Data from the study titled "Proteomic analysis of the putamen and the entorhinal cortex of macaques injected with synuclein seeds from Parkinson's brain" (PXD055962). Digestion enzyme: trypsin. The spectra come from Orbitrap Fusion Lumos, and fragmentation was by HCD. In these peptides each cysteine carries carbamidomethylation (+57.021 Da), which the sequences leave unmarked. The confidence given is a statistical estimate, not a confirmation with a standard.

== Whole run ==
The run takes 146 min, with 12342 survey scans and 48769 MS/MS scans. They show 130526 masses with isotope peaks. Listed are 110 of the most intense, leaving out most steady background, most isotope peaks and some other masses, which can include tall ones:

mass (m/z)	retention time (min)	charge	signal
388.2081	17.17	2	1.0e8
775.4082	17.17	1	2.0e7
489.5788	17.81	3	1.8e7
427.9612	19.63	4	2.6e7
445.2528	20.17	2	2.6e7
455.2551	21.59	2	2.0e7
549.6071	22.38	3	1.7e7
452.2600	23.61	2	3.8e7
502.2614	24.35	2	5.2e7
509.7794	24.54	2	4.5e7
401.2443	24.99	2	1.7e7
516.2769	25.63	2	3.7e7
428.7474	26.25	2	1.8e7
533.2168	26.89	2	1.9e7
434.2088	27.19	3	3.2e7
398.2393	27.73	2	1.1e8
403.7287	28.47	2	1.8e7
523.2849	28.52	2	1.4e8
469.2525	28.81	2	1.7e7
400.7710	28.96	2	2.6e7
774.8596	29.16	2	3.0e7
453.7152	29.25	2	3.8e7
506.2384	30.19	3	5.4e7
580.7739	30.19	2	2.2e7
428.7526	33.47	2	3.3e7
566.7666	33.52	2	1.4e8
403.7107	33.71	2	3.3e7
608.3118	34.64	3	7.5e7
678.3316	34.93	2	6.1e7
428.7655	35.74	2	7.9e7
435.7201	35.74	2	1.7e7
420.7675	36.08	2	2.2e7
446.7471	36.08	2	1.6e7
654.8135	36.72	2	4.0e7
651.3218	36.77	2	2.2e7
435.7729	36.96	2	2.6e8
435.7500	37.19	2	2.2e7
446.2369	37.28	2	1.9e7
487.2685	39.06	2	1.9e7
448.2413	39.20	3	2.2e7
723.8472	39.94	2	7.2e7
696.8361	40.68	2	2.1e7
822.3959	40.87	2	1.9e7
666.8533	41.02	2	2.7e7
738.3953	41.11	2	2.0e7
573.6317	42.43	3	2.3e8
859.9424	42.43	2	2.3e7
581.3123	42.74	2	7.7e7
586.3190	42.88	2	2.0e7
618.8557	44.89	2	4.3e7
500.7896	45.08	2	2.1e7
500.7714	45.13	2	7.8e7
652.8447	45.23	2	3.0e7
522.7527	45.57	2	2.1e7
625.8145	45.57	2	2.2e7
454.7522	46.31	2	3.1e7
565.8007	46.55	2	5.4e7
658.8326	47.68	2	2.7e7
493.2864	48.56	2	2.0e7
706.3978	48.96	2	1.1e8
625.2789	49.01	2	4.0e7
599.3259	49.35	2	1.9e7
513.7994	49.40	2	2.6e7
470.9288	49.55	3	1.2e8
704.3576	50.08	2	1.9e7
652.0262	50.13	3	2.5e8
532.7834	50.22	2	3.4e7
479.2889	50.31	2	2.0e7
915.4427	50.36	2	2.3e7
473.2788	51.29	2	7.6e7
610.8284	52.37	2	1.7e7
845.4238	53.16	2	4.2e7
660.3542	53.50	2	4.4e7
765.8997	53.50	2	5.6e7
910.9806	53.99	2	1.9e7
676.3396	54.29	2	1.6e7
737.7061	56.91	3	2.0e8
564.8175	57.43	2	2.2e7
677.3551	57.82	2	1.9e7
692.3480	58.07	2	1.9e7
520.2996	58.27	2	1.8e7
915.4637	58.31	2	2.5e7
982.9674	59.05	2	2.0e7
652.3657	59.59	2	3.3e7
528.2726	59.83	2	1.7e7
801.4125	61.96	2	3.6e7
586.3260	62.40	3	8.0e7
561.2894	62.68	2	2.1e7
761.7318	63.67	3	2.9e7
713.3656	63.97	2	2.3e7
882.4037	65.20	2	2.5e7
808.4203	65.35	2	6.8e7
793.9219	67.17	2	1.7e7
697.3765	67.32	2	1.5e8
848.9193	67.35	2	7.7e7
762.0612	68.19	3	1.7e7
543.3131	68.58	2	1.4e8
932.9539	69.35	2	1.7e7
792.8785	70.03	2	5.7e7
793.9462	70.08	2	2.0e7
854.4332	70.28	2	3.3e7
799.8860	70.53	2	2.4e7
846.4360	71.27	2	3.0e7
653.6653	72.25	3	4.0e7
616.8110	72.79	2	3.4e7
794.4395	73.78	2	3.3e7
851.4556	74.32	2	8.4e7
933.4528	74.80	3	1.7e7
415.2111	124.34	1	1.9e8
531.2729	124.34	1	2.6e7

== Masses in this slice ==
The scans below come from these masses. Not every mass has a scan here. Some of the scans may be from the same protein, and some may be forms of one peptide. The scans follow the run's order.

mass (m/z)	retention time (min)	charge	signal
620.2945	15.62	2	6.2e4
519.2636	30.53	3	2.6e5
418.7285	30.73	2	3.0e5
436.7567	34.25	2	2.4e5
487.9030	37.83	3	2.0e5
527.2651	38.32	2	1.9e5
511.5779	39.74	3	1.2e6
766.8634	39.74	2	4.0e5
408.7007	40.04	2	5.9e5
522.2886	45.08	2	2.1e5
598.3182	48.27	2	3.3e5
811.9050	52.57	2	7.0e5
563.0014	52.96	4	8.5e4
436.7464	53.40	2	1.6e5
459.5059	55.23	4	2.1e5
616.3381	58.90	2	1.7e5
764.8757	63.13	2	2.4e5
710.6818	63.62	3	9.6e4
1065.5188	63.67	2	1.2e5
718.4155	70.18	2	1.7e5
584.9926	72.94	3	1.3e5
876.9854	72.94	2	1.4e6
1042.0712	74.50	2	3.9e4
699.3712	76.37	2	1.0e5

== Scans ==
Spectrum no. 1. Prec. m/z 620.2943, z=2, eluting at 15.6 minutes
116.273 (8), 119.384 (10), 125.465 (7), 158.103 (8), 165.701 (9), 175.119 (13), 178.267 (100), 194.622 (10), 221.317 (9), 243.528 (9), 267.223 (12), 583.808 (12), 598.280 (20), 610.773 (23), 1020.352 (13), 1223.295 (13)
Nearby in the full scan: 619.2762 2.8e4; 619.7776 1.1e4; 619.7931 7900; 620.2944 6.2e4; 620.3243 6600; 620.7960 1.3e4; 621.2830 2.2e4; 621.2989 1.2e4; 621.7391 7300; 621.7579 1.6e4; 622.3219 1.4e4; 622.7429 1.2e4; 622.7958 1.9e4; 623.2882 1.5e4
Candidate peptides: unknown

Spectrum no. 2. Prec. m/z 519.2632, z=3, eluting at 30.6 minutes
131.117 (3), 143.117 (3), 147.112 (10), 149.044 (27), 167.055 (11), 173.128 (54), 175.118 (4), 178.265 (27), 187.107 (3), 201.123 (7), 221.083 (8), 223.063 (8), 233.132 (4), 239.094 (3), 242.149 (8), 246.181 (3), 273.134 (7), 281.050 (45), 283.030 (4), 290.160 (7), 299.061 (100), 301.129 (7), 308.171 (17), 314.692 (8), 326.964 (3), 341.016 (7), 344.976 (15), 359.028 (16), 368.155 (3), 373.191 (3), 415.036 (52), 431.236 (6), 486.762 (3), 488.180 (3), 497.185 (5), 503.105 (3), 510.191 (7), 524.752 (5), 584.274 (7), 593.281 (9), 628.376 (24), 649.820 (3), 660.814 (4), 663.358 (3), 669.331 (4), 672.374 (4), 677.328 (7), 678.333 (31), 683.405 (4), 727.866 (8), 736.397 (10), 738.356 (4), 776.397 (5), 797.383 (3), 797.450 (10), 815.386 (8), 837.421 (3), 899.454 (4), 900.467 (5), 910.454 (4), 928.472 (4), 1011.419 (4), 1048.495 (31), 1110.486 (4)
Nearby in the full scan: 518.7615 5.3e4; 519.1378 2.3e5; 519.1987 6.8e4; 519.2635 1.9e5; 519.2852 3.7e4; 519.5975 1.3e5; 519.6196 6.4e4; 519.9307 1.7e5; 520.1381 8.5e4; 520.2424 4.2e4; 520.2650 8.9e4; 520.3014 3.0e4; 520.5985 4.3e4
Candidate peptides: {"TVGIHPTCSEEVVK": 0.99}
Source protein: thioredoxin-disulfide reductase (NADPH) (TXNRD2, A0A096N6U2, Papio anubis)
Labelled peaks: y(1)+ (147.112), y(3)++ (173.128), b(2)+ (201.123), y(2)+ (246.181), internal-GIH (308.171), y(9)++ (524.752), y(10)-H2O++ (584.274), y(10)++ (593.281), y(11)++ (649.820), y(12)-H2O++ (669.331), y(12)++ (678.333), y(13)++ (727.866), y(9)+ (1048.495)

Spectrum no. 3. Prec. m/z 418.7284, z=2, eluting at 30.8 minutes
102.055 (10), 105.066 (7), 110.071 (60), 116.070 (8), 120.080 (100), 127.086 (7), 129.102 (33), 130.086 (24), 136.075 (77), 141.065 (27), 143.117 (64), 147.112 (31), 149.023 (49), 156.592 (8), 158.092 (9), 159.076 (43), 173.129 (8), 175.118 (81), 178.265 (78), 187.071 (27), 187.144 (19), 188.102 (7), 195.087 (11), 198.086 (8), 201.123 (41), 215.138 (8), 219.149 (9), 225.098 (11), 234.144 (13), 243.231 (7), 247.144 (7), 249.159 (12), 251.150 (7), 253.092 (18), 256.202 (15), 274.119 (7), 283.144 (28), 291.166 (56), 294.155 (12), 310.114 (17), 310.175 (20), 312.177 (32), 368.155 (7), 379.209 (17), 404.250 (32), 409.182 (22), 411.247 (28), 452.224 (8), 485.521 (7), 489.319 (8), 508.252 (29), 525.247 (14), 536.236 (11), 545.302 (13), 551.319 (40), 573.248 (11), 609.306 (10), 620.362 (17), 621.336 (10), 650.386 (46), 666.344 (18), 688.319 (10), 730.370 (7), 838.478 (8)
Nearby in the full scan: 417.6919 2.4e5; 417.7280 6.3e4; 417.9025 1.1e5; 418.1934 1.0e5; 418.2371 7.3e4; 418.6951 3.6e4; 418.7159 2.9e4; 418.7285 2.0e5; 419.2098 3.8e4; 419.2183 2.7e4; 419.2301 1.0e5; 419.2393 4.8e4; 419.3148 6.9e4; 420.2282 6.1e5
Candidate peptides: {"GEVFIGSK": 0.99}
Source protein: ArfGAP with dual PH domains 1 (A0A8I5R2R1, Papio anubis)
Labelled peaks: imm. E (102.055), imm. F (120.080), y(1)-H2O+ (129.102), y(1)-NH3+ (130.086), y(1)+ (147.112), a(2)+ (159.076), b(2)+ (187.071), y(2)+ (234.144), y(3)+ (291.166), y(4)+ (404.250), y(5)+ (551.319), y(6)+ (650.386)

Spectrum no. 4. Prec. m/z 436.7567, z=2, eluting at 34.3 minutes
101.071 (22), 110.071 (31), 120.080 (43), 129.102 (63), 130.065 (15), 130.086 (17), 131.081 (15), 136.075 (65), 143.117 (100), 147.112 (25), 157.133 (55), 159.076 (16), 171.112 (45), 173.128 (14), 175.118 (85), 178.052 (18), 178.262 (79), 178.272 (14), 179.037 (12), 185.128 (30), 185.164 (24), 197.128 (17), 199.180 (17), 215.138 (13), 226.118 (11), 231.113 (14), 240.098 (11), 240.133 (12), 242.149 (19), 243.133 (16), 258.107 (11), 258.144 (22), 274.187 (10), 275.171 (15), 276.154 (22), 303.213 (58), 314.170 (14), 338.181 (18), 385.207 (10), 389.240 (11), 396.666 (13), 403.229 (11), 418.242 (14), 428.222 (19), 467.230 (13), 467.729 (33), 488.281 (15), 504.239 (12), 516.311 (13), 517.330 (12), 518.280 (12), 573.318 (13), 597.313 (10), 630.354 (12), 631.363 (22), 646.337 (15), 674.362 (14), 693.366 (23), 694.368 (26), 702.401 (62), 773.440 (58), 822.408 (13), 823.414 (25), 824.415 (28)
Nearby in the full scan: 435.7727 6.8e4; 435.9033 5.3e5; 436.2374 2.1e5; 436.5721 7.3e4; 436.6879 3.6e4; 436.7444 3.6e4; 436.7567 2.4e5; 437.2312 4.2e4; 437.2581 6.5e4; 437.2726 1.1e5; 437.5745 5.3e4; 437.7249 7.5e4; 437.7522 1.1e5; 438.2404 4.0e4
Candidate peptides: {"VAALEIEK": 0.99}
Source protein: Protein VAC14 homolog (VAC14, A0A2I3MIB6, Papio anubis)
Labelled peaks: y(1)-H2O+ (129.102), y(1)-NH3+ (130.086), a(2)+ (143.117), y(1)+ (147.112), b(2)+ (171.112), b(3)+ (242.149), y(2)-H2O+ (258.144), y(2)+ (276.154), internal-ALE (314.170), internal-AALE (385.207), y(3)+ (389.240), y(4)+ (518.280), y(5)+ (631.363), y(6)+ (702.401), y(7)+ (773.440)

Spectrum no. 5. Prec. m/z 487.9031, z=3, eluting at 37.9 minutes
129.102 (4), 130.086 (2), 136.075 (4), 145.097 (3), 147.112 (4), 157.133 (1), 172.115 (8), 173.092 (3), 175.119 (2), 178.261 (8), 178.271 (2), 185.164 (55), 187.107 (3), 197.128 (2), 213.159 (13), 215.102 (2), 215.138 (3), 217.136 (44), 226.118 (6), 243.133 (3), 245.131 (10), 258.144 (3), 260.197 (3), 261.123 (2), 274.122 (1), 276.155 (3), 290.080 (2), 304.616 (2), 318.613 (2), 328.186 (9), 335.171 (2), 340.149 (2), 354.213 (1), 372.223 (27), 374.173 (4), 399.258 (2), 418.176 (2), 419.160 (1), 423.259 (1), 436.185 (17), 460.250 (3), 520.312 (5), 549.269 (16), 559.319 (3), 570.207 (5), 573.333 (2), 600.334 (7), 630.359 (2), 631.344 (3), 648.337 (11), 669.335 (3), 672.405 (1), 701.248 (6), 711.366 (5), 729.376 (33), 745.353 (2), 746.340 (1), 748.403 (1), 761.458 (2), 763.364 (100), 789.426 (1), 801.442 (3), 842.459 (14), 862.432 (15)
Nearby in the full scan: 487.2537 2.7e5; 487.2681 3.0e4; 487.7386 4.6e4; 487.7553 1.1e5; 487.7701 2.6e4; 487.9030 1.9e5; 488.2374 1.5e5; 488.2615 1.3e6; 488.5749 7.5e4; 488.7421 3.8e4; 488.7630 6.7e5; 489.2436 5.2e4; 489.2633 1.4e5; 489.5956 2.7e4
Candidate peptides: {"THCGNMLQPYLK": 0.90}
Source protein: Phytanoyl-CoA hydroxylase-interacting protein (PHYHIP, A0A096N2V5, Papio anubis)
Labelled peaks: y(1)-H2O+ (129.102), y(1)-NH3+ (130.086), imm. Y (136.075), y(1)+ (147.112), y(2)+ (260.197), y(3)+ (423.259), y(4)+ (520.312), b(5)+ (570.207), y(5)-NH3+ (631.344), b(6)+ (701.248), y(6)+ (761.458)
Further peaks fit a co-eluting peptide: LVDVICEK, 2+, precursor 488.26. Ions: b(2)+ (213.159), y(2)+ (276.155), b(3)+ (328.186), y(3)+ (436.185), y(4)+ (549.269), y(5)+ (648.337), y(6)+ (763.364), y(7)+ (862.432)

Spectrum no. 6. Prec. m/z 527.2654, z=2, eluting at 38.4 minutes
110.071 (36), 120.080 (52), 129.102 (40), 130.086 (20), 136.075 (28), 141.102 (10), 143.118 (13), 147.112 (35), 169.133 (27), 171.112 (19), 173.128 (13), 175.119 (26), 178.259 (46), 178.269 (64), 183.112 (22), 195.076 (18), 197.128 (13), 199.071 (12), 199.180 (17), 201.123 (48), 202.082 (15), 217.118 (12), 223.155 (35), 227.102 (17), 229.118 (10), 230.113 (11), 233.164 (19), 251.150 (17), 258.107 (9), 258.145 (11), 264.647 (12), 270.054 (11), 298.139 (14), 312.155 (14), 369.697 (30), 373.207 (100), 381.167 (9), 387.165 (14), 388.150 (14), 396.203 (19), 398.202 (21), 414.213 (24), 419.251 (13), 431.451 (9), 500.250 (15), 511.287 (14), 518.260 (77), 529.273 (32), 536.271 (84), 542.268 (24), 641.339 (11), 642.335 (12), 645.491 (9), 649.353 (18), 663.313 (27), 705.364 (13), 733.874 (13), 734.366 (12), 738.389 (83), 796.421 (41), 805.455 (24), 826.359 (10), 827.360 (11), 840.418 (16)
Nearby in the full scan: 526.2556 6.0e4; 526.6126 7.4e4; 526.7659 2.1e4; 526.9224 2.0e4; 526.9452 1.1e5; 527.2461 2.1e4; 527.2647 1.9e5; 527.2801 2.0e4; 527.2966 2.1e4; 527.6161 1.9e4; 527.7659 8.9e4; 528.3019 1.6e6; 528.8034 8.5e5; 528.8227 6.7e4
Candidate peptides: {"QEFIYPEK": 0.99}
Source protein: ArfGAP with dual PH domains 1 (A0A8I5R2R1, Papio anubis)
Labelled peaks: imm. F (120.080), y(1)-H2O+ (129.102), y(1)-NH3+ (130.086), imm. Y (136.075), y(1)+ (147.112), a(2)+ (230.113), b(2)+ (258.107), y(2)-H2O+ (258.145), y(3)+ (373.207), b(3)-H2O+ (387.165), b(3)-NH3+ (388.150), b(4)-H2O+ (500.250), b(4)+ (518.260), y(4)+ (536.271), y(5)+ (649.353), b(5)-H2O+ (663.313), y(6)+ (796.421)

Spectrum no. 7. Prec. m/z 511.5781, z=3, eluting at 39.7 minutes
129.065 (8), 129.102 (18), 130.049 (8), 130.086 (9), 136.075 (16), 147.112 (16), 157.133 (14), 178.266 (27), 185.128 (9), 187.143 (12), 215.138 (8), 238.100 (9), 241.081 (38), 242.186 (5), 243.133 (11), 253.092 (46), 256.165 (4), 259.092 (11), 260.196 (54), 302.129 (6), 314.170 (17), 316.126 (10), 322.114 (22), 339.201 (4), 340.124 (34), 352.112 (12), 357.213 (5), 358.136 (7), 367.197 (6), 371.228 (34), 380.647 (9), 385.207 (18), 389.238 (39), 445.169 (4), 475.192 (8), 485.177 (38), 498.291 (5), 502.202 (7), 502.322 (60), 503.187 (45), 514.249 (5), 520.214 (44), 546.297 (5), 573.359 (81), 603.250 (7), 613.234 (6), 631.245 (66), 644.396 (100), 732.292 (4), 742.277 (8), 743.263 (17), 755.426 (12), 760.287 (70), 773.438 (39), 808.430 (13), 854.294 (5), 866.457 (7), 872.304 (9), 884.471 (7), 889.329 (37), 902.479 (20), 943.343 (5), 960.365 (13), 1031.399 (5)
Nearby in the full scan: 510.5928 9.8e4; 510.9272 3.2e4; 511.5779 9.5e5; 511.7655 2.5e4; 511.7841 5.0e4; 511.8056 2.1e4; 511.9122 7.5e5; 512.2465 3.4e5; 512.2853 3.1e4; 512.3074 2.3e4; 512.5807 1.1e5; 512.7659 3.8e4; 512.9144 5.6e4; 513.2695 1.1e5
Candidate peptides: {"DHSYQEEAAIELK": 0.98}
Source protein: Myelin-oligodendrocyte glycoprotein (MOG, A0A2I3NFI8, Papio anubis)
Labelled peaks: y(1)-H2O+ (129.102), y(1)-NH3+ (130.086), imm. Y (136.075), y(1)+ (147.112), internal-AI-CO (157.133), internal-AI (185.128), internal-IE-CO (215.138), internal-EE-H2O (241.081), y(2)-H2O+ (242.186), internal-IE (243.133), b(2)+ (253.092), internal-AAI (256.165), internal-EE (259.092), y(2)+ (260.196), internal-AIE (314.170), b(5)++ (316.126), b(3)-H2O+ (322.114), b(3)+ (340.124), y(3)-H2O+ (371.228), b(6)++ (380.647), internal-EAAI (385.207), y(3)+ (389.238), b(7)++ (445.169), a(4)+ (475.192), b(4)-H2O+ (485.177), y(4)+ (502.322), b(4)+ (503.187), y(5)+ (573.359), a(5)+ (603.250), b(5)-H2O+ (613.234), b(5)+ (631.245), y(6)+ (644.396), a(6)+ (732.292), b(6)-H2O+ (742.277), b(6)-NH3+ (743.263), y(7)-H2O+ (755.426), b(6)+ (760.287), y(7)+ (773.438), b(7)-NH3+ (872.304), y(8)-H2O+ (884.471), b(7)+ (889.329), y(8)+ (902.479), b(8)-NH3+ (943.343), b(8)+ (960.365), b(9)+ (1031.399)

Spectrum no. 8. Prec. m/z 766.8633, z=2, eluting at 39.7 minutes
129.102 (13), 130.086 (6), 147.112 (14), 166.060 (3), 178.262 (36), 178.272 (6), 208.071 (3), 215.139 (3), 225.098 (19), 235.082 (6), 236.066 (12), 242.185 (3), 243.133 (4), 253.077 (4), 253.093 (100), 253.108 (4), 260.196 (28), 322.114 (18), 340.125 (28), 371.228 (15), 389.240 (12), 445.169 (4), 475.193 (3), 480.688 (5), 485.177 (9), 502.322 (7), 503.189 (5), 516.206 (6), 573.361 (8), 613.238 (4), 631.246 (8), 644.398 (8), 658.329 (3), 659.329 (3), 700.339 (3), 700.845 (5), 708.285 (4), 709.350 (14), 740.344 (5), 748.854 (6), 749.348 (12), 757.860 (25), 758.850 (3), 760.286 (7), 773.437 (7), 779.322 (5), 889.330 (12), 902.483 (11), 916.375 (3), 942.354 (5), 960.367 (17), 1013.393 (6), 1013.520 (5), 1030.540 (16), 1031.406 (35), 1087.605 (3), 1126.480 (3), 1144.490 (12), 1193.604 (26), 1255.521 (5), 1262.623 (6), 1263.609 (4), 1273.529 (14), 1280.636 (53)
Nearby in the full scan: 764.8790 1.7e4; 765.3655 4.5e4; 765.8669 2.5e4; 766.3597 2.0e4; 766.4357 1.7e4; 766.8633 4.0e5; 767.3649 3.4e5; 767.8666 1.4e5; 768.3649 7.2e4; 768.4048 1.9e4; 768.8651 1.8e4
The same neutral mass as scan 7, in a different charge state and at about the same time. Shared peaks include that scan's y(1)+, y(2)+, y(3)+, y(4)+, y(5)+, y(6)+, y(7)+ and y(8)+.
Candidate peptides: {"DHSYQEEAAIELK": 0.99}
Source protein: Myelin-oligodendrocyte glycoprotein (MOG, A0A2I3NFI8, Papio anubis)
Labelled peaks: y(1)-H2O+ (129.102), y(1)-NH3+ (130.086), y(1)+ (147.112), internal-IE-CO (215.139), a(2)+ (225.098), b(2)-H2O+ (235.082), y(2)-H2O+ (242.185), internal-IE (243.133), b(2)+ (253.093), y(2)+ (260.196), b(3)-H2O+ (322.114), b(3)+ (340.125), y(3)-H2O+ (371.228), y(3)+ (389.240), b(7)++ (445.169), a(4)+ (475.193), b(8)++ (480.688), b(4)-H2O+ (485.177), y(4)+ (502.322), b(4)+ (503.189), b(9)++ (516.206), y(5)+ (573.361), b(5)-H2O+ (613.238), b(5)+ (631.246), y(6)+ (644.398), y(12)-H2O++ (700.339), y(12)-H2O++ iso1 (700.845), y(12)++ (709.350), precursor-H2O++ (757.860), b(6)+ (760.286), y(7)+ (773.437), b(7)+ (889.330), y(8)+ (902.483), b(8)-H2O+ (942.354), b(8)+ (960.367), b(9)-H2O+ (1013.393), y(9)-NH3+ (1013.520), y(9)+ (1030.540), b(9)+ (1031.406), b(10)-H2O+ (1126.480), b(10)+ (1144.490), y(10)+ (1193.604), b(11)-H2O+ (1255.521), y(11)-H2O+ (1262.623), y(11)-NH3+ (1263.609), b(11)+ (1273.529), y(11)+ (1280.636)

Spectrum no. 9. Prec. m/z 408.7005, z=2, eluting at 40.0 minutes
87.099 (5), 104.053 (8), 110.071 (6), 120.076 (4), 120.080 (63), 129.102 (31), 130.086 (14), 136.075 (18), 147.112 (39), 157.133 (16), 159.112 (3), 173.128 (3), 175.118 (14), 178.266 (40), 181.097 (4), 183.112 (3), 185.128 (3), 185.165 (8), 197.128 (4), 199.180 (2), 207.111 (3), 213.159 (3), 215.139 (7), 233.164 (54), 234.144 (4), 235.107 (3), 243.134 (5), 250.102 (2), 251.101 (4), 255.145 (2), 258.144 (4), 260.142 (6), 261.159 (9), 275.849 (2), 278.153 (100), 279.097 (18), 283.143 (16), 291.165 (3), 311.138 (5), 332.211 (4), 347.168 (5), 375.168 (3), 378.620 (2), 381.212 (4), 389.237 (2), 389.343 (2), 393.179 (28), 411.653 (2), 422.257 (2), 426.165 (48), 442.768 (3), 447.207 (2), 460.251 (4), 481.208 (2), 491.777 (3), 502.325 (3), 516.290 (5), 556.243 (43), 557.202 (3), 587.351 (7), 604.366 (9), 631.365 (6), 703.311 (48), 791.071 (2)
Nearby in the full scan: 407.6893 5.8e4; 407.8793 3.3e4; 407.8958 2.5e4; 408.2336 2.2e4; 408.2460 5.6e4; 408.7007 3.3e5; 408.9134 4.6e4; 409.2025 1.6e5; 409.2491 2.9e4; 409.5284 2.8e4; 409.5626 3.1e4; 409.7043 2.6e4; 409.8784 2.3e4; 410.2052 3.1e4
Candidate peptides: unknown

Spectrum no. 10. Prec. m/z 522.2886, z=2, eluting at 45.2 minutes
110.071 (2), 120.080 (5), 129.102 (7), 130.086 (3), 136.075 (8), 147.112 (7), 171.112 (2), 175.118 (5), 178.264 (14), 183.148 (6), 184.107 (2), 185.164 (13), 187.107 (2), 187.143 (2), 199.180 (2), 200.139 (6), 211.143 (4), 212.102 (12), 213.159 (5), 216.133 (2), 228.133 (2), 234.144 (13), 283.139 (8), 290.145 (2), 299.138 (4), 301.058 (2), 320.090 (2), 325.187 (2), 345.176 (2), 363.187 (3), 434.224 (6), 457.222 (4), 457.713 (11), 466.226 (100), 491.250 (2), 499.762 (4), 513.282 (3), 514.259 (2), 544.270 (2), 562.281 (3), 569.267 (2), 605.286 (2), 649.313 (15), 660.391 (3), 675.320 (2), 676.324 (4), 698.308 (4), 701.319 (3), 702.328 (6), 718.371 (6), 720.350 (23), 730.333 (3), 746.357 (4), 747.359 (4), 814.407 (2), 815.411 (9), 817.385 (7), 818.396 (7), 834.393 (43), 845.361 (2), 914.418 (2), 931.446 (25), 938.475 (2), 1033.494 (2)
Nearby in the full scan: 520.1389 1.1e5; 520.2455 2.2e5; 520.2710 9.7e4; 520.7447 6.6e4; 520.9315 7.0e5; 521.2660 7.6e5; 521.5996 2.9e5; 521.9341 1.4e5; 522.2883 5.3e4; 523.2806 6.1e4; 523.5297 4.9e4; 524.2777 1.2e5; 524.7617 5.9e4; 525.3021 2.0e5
Candidate peptides: {"ILAGTPQESK": 0.90}
Source protein: Neurite extension and migration factor (NEXMIF, A0A096NAL9, Papio anubis)
Labelled peaks: y(1)-H2O+ (129.102), y(1)-NH3+ (130.086), y(1)+ (147.112), a(2)+ (199.180), y(2)-H2O+ (216.133), y(2)+ (234.144), y(6)++ (345.176), y(3)+ (363.187), precursor-H2O++ (513.282)

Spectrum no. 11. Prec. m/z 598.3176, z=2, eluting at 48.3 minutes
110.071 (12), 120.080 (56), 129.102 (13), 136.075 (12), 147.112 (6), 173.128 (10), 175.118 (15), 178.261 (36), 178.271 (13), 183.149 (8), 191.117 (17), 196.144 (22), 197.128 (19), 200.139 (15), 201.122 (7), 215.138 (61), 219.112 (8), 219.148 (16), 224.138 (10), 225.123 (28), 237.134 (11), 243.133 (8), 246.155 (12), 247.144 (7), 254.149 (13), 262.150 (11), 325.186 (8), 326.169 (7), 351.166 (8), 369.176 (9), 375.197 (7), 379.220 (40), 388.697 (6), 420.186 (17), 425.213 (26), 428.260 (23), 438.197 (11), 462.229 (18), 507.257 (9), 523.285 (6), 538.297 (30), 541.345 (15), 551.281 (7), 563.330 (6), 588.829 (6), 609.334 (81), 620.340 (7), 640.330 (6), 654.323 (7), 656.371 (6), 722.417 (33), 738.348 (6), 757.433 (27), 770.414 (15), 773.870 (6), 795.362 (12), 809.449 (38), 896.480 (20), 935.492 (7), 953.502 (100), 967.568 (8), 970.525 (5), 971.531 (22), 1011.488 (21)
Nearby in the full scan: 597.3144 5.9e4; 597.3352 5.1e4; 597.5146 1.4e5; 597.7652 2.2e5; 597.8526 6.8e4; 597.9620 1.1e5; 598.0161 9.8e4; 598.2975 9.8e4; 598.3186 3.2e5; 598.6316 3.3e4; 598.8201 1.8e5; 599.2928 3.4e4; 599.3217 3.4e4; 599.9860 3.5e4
Candidate peptides: {"ELGSSIALYSR": 0.99}
Source protein: Heat shock protein 75 kDa, mitochondrial (TRAP1, A0A096NLD3, Papio anubis)
Labelled peaks: imm. Y (136.075), internal-SI-CO (173.128), y(1)+ (175.118), internal-SI (201.122), a(2)+ (215.138), b(2)-H2O+ (225.123), b(2)+ (243.133), y(2)+ (262.150), b(4)-H2O+ (369.176), y(3)+ (425.213), y(4)+ (538.297), y(5)+ (609.334), b(7)-H2O+ (640.330), y(6)+ (722.417), y(7)+ (809.449), y(8)+ (896.480), y(9)-H2O+ (935.492), y(9)+ (953.502)
Further peaks fit a co-eluting peptide: NLPLPPPPPPR, 2+, precursor 597.85. Ions: b(3)+ (325.186), y(5)+ (563.330), y(7)+ (757.433), y(9)+ (967.568)

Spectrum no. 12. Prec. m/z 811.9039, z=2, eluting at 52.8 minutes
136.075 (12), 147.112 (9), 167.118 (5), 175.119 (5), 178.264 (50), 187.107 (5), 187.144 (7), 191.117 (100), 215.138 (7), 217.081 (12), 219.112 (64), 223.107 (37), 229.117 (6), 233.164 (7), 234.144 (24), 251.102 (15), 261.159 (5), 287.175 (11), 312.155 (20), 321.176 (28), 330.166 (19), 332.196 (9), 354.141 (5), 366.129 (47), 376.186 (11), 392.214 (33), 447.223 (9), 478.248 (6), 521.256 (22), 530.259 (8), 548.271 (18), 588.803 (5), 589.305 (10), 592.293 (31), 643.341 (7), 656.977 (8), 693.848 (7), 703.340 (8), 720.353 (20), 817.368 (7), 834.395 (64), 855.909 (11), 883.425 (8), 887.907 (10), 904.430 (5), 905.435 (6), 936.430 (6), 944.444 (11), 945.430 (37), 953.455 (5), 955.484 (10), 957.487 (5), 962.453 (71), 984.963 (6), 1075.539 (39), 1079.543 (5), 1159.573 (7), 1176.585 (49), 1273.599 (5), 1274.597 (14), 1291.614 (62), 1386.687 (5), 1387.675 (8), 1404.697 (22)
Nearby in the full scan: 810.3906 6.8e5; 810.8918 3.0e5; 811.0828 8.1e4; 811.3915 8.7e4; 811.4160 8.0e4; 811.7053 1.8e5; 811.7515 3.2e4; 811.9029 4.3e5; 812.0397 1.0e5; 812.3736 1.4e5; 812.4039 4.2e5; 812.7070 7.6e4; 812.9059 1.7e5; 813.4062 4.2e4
Candidate peptides: {"AFLDTLQNQAEASSK": 0.99}
Source protein: Heat shock protein 75 kDa, mitochondrial (TRAP1, A0A096NLD3, Papio anubis)
Labelled peaks: y(1)+ (147.112), internal-TL-CO (187.144), a(2)+ (191.117), internal-TL (215.138), internal-DT (217.081), b(2)+ (219.112), internal-LD (229.117), internal-FL-CO (233.164), y(2)+ (234.144), internal-FL (261.159), internal-LDT-H2O (312.155), y(3)+ (321.176), internal-LDT (330.166), b(3)+ (332.196), internal-FLD (376.186), y(4)+ (392.214), b(4)+ (447.223), y(5)+ (521.256), b(5)-H2O+ (530.259), b(5)+ (548.271), y(6)+ (592.293), b(6)-H2O+ (643.341), y(13)-H2O++ (693.848), y(7)+ (720.353), y(8)-NH3+ (817.368), y(8)+ (834.395), y(9)-H2O+ (944.444), y(9)-NH3+ (945.430), y(9)+ (962.453), y(10)+ (1075.539), y(11)+ (1176.585), y(12)-H2O+ (1273.599), y(12)-NH3+ (1274.597), y(12)+ (1291.614), y(13)-H2O+ (1386.687), y(13)-NH3+ (1387.675), y(13)+ (1404.697)

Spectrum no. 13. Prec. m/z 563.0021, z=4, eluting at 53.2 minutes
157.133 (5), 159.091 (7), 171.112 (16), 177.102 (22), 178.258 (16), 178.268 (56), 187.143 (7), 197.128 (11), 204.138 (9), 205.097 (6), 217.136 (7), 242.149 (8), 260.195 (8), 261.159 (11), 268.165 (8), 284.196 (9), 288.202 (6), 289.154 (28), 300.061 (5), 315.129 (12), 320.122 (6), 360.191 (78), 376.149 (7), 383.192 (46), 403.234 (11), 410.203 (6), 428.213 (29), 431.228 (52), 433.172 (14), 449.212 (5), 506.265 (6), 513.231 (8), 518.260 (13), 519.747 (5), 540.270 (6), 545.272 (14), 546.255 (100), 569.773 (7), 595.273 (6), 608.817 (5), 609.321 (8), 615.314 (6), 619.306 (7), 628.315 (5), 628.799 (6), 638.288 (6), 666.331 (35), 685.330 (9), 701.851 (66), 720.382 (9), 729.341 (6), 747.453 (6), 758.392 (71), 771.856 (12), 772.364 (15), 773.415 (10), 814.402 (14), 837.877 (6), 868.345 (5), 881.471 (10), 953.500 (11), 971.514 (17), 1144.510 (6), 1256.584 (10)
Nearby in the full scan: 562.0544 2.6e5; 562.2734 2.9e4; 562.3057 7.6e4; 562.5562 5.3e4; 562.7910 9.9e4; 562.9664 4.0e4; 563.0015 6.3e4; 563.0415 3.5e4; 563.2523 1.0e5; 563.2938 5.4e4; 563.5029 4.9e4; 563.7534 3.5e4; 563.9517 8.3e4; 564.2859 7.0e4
Candidate peptides: {"GFDQQMSSMVIEHMASHGTR": 0.90}
Source protein: thioredoxin-disulfide reductase (NADPH) (TXNRD2, A0A096N6U2, Papio anubis)
Labelled peaks: a(2)+ (177.102), b(2)+ (205.097), b(3)+ (320.122), y(9)++ (513.231), y(10)++ (569.773), y(11)++ (619.306), y(6)+ (628.315), y(14)++ (771.856), y(14)++ iso1 (772.364)
Further peaks fit a co-eluting peptide: IGAADYQPTEQDILR, 3+, precursor 563.95. Ions: b(2)+ (171.112), b(3)+ (242.149), y(2)+ (288.202), b(5)+ (428.213), y(6)+ (773.415), y(8)+ (971.514)

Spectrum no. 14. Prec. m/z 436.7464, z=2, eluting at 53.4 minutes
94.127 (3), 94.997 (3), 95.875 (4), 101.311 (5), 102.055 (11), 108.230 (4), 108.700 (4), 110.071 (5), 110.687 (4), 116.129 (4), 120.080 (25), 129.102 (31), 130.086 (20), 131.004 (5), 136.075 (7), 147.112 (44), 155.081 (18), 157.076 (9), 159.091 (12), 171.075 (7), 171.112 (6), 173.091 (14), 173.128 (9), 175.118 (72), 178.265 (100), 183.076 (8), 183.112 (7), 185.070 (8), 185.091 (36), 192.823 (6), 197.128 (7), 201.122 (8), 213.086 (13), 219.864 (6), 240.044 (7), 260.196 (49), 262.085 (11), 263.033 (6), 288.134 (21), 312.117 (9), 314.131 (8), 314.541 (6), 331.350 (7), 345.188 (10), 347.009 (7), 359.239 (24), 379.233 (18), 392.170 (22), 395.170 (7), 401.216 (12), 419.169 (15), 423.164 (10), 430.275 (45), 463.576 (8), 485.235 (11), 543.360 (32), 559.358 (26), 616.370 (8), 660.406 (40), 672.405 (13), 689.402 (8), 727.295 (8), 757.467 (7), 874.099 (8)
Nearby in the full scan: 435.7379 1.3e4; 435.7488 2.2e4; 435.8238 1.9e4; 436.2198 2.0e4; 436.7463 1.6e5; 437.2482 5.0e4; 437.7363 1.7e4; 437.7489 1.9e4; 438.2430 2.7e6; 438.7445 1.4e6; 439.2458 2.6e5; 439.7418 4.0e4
Candidate peptides: {"DPTWIIK": 0.99}
Source protein: Neuronal cell adhesion molecule (NRCAM, A0A2I3LP58, Papio anubis)
Labelled peaks: y(1)-H2O+ (129.102), y(1)-NH3+ (130.086), y(1)+ (147.112), imm. W (159.091), a(2)+ (185.091), b(2)+ (213.086), y(2)+ (260.196), b(3)+ (314.131), y(6)++ (379.233), internal-TWI (401.216), y(4)+ (559.358), y(5)+ (660.406)

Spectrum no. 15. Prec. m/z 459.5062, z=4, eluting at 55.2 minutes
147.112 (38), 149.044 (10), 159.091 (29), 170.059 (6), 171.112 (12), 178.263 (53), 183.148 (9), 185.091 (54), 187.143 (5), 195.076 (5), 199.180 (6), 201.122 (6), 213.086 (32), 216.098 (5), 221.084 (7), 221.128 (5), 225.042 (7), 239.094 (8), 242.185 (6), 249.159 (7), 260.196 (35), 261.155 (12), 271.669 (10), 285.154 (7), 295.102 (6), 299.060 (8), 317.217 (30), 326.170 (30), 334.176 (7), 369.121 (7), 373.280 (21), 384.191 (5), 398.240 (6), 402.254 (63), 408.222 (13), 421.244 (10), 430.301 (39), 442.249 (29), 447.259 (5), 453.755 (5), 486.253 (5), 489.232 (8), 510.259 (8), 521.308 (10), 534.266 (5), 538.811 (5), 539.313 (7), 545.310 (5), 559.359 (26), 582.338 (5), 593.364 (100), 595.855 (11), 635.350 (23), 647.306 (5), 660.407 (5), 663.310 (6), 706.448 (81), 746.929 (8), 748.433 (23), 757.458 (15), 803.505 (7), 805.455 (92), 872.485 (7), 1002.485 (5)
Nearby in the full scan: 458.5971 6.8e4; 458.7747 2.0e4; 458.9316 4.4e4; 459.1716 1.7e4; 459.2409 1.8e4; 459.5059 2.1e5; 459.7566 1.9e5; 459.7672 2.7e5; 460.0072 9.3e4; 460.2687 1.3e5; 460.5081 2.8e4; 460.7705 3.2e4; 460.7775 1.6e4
Compared with scan 14, the neutral mass is about 962.52 Da heavier. The peaks in common include scan 14's y(1)+, y(2)+, y(4)+ and y(5)+.
Candidate peptides: {"NEVHLEIKDPTWIIK": 0.99}
Source protein: Neuronal cell adhesion molecule (NRCAM, A0A2I3LP58, Papio anubis)
Labelled peaks: y(1)+ (147.112), imm. W (159.091), y(3)++ (187.143), a(2)+ (216.098), y(2)-H2O+ (242.185), y(2)+ (260.196), y(4)-NH3++ (271.669), y(3)+ (373.280), y(4)+ (559.359), y(5)+ (660.407), y(12)++ (746.929), y(6)+ (757.458), y(7)+ (872.485)
Further peaks fit a co-eluting peptide: DPLYIGLK, 2+, precursor 459.77. Ions: b(2)+ (213.086), y(3)+ (317.217), b(3)+ (326.170), y(4)+ (430.301), b(4)+ (489.232), y(5)+ (593.364), y(6)+ (706.448), y(7)+ (803.505)

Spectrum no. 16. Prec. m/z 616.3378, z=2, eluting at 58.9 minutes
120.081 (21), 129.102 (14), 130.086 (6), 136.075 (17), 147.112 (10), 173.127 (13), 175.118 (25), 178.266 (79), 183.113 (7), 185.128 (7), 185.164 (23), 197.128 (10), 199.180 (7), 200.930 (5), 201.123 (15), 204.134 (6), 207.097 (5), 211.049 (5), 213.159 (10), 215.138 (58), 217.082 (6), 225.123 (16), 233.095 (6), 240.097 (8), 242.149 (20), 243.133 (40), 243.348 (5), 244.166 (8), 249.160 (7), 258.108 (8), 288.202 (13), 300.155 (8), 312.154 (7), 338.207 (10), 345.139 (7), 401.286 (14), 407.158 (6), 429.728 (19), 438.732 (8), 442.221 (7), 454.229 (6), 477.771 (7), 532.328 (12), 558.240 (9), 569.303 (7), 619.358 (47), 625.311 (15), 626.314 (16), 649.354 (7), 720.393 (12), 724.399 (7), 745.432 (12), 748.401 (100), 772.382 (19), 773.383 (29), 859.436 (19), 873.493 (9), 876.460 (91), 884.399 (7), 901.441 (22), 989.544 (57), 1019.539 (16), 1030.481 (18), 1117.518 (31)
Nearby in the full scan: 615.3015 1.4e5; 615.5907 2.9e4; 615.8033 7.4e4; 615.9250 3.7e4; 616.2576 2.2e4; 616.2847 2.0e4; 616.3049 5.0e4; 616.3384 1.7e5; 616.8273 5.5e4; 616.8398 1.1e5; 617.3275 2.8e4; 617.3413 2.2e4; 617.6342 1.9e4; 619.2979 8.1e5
Candidate peptides: {"ELLQESMLIR": 0.99}
Source protein: Heat shock protein 75 kDa, mitochondrial (TRAP1, A0A096NLD3, Papio anubis)
Labelled peaks: y(1)+ (175.118), a(2)+ (215.138), internal-ES (217.082), b(2)-H2O+ (225.123), internal-QE-H2O (240.097), internal-LQ (242.149), b(2)+ (243.133), internal-QE (258.108), y(2)+ (288.202), b(3)-H2O+ (338.207), internal-QES (345.139), y(3)+ (401.286), y(7)-H2O++ (429.728), y(7)++ (438.732), y(4)+ (532.328), y(5)+ (619.358), y(6)+ (748.401), y(7)-NH3+ (859.436), y(7)+ (876.460), y(8)+ (989.544)

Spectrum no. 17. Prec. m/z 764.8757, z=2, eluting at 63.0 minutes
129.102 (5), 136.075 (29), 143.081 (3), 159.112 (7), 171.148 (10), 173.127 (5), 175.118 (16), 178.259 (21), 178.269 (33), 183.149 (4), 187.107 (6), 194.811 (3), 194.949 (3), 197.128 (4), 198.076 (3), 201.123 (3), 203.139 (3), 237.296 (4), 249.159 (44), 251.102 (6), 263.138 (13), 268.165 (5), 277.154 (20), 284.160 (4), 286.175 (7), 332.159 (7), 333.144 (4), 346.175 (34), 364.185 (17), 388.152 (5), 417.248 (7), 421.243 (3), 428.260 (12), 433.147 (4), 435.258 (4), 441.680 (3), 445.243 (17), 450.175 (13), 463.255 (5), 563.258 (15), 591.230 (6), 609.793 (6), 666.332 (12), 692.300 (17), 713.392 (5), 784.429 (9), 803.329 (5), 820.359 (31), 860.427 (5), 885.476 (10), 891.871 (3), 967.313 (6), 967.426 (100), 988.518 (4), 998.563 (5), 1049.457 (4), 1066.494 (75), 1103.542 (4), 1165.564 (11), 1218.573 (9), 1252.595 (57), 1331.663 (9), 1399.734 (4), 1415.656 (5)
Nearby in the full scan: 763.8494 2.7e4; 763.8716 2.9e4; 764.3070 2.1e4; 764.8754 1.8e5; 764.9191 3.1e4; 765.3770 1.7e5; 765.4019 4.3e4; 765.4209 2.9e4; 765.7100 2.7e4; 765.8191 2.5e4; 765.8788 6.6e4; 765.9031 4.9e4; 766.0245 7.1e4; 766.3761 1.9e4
Candidate peptides: {"LYSVVFQEICDR": 0.99}
Source protein: Pseudouridine-5'-phosphatase (PUDP, A0A2I3MTZ8, Papio anubis)
Labelled peaks: imm. Y (136.075), internal-SV-CO (159.112), y(1)+ (175.118), internal-SV (187.107), a(2)+ (249.159), internal-YS (251.102), internal-SVV-H2O (268.165), b(2)+ (277.154), internal-SVV (286.175), b(3)-H2O+ (346.175), b(3)+ (364.185), y(3)-NH3+ (433.147), a(4)+ (435.258), b(4)-H2O+ (445.243), y(3)+ (450.175), b(4)+ (463.255), y(4)+ (563.258), y(5)+ (692.300), y(6)-NH3+ (803.329), y(6)+ (820.359), y(7)+ (967.426), y(8)+ (1066.494), y(9)+ (1165.564), y(10)+ (1252.595), y(11)+ (1415.656)
Further peaks fit a co-eluting peptide: VVLDDKDYFLFR, 2+, precursor 765.40. Ions: y(6)+ (860.427), y(7)+ (988.518), y(8)+ (1103.542), y(9)+ (1218.573), y(10)+ (1331.663)

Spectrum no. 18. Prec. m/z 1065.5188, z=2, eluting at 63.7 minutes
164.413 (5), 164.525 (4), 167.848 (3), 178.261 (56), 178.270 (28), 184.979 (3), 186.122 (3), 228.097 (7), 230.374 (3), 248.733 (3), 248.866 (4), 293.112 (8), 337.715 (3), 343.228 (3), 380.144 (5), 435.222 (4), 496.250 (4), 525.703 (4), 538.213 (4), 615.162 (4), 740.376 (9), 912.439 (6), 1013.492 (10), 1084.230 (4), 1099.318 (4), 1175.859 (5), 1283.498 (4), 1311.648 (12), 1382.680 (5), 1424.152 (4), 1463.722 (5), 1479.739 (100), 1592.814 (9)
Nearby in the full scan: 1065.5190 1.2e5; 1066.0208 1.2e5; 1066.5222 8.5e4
Candidate peptides: {"YESSALPAGQLTSLSEYASR": 0.90}
Source protein: Heat shock protein 75 kDa, mitochondrial (TRAP1, A0A096NLD3, Papio anubis)
Labelled peaks: b(2)+ (293.112), b(3)+ (380.144), y(4)+ (496.250), b(5)+ (538.213), y(14)++ (740.376), y(8)+ (912.439), y(9)+ (1013.492), y(12)+ (1311.648), y(13)+ (1382.680), y(14)+ (1479.739), y(15)+ (1592.814)

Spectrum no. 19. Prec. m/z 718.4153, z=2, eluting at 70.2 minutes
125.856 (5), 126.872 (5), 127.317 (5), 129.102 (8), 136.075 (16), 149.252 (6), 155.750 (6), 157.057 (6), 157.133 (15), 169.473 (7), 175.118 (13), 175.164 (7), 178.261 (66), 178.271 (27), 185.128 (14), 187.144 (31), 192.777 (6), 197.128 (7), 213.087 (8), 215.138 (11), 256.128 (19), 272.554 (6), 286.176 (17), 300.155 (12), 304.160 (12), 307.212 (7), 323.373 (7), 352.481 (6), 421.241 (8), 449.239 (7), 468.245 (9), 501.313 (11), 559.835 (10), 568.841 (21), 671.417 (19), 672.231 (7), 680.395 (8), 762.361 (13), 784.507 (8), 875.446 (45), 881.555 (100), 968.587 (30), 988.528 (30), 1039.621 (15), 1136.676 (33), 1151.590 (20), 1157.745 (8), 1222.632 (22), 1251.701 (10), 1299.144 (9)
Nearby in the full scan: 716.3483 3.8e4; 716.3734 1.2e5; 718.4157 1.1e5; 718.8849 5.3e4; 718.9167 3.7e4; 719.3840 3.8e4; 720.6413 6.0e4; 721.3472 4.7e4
Candidate peptides: {"ALDPASPLGLALAAR": 0.99}
Source protein: SH3 and multiple ankyrin repeat domains protein 1 (SHANK1, A0A0A0MTV1, Papio anubis)
Labelled peaks: a(2)+ (157.133), y(1)+ (175.118), b(2)+ (185.128), internal-DP (213.087), internal-PAS (256.128), b(3)+ (300.155), b(5)+ (468.245), y(5)+ (501.313), y(12)-H2O++ (559.835), y(12)++ (568.841), y(7)+ (671.417), y(8)+ (784.507), y(9)+ (881.555), y(10)+ (968.587), y(11)+ (1039.621), y(12)+ (1136.676), y(13)+ (1251.701)
Further peaks fit a co-eluting peptide: TLAYIITELDER, 2+, precursor 718.88. Ions: b(2)+ (215.138), b(3)+ (286.176), y(2)+ (304.160), b(4)+ (449.239), y(6)+ (762.361), y(7)+ (875.446), y(8)+ (988.528), y(9)+ (1151.590), y(10)+ (1222.632)

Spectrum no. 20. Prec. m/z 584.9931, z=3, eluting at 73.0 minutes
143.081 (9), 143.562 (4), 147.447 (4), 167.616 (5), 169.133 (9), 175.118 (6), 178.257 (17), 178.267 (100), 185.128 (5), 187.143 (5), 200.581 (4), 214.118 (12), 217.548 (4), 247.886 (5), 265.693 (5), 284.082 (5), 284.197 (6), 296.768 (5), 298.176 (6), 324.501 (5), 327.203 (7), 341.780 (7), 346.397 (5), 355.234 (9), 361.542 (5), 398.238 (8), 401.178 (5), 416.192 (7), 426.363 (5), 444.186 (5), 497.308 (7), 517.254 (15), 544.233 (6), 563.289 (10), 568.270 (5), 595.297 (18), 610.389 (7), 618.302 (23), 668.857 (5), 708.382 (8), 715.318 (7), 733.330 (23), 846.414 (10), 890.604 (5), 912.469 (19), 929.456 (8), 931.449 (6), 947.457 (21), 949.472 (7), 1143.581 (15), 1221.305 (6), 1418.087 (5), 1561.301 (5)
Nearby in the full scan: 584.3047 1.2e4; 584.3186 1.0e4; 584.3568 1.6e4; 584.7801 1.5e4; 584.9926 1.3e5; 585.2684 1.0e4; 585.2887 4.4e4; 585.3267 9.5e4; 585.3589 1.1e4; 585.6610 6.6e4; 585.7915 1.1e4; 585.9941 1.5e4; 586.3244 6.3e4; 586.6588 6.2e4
Candidate peptides: {"AAAIAVLPVTLDTPMNR": 0.99}
Source protein: Dihydropteridine reductase (QDPR, A0A2I3NDF6, Papio anubis)
Labelled peaks: b(2)+ (143.081), y(1)+ (175.118), b(3)+ (214.118), internal-IAV (284.197), internal-PVT (298.176), b(4)+ (327.203), internal-AIAV (355.234), b(5)+ (398.238), b(6)+ (497.308), y(4)+ (517.254), y(10)-H2O++ (563.289), b(7)+ (610.389), y(5)+ (618.302), y(6)-H2O+ (715.318), y(6)+ (733.330), y(7)+ (846.414), y(8)-H2O+ (929.456), y(8)+ (947.457), y(10)+ (1143.581)

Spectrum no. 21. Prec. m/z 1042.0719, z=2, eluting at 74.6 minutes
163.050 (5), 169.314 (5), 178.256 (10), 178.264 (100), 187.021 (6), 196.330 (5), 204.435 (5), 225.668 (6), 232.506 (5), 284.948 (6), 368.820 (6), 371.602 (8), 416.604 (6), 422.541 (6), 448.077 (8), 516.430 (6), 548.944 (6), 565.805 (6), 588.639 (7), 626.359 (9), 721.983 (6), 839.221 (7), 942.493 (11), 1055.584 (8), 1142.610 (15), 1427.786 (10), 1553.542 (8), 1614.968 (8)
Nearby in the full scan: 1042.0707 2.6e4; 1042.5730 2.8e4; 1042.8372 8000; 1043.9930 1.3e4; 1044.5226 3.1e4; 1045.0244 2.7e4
Candidate peptides: {"GSIPTSLTALSLASASPPLSGR": 0.60, "other": 0.40}
Source protein: PTPRF interacting protein alpha 4 (PPFIA4, A0A8I5R0D3, Papio anubis), if the peptide is right
Labelled peaks: y(6)+ (626.359), y(10)+ (942.493), y(11)+ (1055.584), y(12)+ (1142.610), y(15)+ (1427.786)

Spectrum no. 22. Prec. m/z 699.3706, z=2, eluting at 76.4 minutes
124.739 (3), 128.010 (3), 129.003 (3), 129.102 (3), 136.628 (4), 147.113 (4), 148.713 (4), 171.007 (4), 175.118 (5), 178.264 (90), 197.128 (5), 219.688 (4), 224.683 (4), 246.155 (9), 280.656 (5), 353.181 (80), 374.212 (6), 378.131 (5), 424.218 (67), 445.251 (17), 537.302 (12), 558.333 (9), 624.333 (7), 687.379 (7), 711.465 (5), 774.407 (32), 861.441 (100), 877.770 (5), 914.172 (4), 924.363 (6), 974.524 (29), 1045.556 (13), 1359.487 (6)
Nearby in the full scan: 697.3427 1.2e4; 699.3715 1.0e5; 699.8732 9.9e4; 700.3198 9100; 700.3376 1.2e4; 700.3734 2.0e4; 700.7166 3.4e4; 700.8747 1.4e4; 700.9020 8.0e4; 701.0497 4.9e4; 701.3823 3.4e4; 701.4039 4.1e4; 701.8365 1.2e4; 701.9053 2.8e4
Candidate peptides: {"(pyro)-QLQALSSELAQAR": 0.99}
Source protein: a variant or close relative of Ezrin (EZR, A0A096NRZ8, Papio anubis)
Labelled peaks: y(1)+ (175.118), a(2)+ (197.128), y(2)+ (246.155), b(3)+ (353.181), y(3)+ (374.212), b(4)+ (424.218), y(4)+ (445.251), b(5)+ (537.302), y(5)+ (558.333), b(6)+ (624.333), y(6)+ (687.379), y(7)+ (774.407), y(8)+ (861.441), y(9)+ (974.524), y(10)+ (1045.556)

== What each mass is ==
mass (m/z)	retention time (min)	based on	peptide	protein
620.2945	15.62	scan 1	unknown	-
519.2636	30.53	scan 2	TVGIHPTCSEEVVK	TXNRD2
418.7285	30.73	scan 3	GEVFIGSK	ArfGAP with dual PH domains 1 (A0A8I5R2R1)
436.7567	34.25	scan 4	VAALEIEK	VAC14
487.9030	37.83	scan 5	THCGNMLQPYLK	PHYHIP
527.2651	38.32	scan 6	QEFIYPEK	ArfGAP with dual PH domains 1 (A0A8I5R2R1)
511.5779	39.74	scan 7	DHSYQEEAAIELK	MOG
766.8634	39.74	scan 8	DHSYQEEAAIELK	MOG
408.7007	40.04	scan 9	unknown	-
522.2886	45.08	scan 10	ILAGTPQESK	NEXMIF
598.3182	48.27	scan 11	ELGSSIALYSR	TRAP1
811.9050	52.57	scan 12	AFLDTLQNQAEASSK	TRAP1
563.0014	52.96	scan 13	GFDQQMSSMVIEHMASHGTR	TXNRD2
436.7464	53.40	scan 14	DPTWIIK	NRCAM
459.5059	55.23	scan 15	NEVHLEIKDPTWIIK	NRCAM
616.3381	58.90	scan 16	ELLQESMLIR	TRAP1
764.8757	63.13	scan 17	LYSVVFQEICDR	PUDP
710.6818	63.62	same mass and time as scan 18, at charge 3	YESSALPAGQLTSLSEYASR	TRAP1
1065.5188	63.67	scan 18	YESSALPAGQLTSLSEYASR	TRAP1
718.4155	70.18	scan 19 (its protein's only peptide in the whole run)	ALDPASPLGLALAAR	SHANK1 (rests on one peptide)
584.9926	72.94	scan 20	AAAIAVLPVTLDTPMNR	QDPR
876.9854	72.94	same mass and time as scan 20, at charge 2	AAAIAVLPVTLDTPMNR	QDPR
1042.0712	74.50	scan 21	GSIPTSLTALSLASASPPLSGR (uncertain)	PPFIA4, if the peptide is right
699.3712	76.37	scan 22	(pyro)-QLQALSSELAQAR	a variant or close relative of EZR

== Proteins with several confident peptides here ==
- Scans 2 and 13: 2 peptides of thioredoxin-disulfide reductase (NADPH) (TXNRD2, A0A096N6U2, Papio anubis). These scans cover residues 255-274 and 493-506 of its 523 residues.
- Scans 3 and 6: 2 peptides of ArfGAP with dual PH domains 1 (A0A8I5R2R1, Papio anubis). These scans cover residues 116-123 and 295-302 of its 467 residues.
- Scans 11, 12, 16 and 18: 4 peptides of Heat shock protein 75 kDa, mitochondrial (TRAP1, A0A096NLD3, Papio anubis). These scans cover residues 182-196, 358-368, 403-412 and 470-489 of its 704 residues.
- Scans 14 and 15: 2 peptides of Neuronal cell adhesion molecule (NRCAM, A0A2I3LP58, Papio anubis). These scans cover residues 536-550 of its 1304 residues.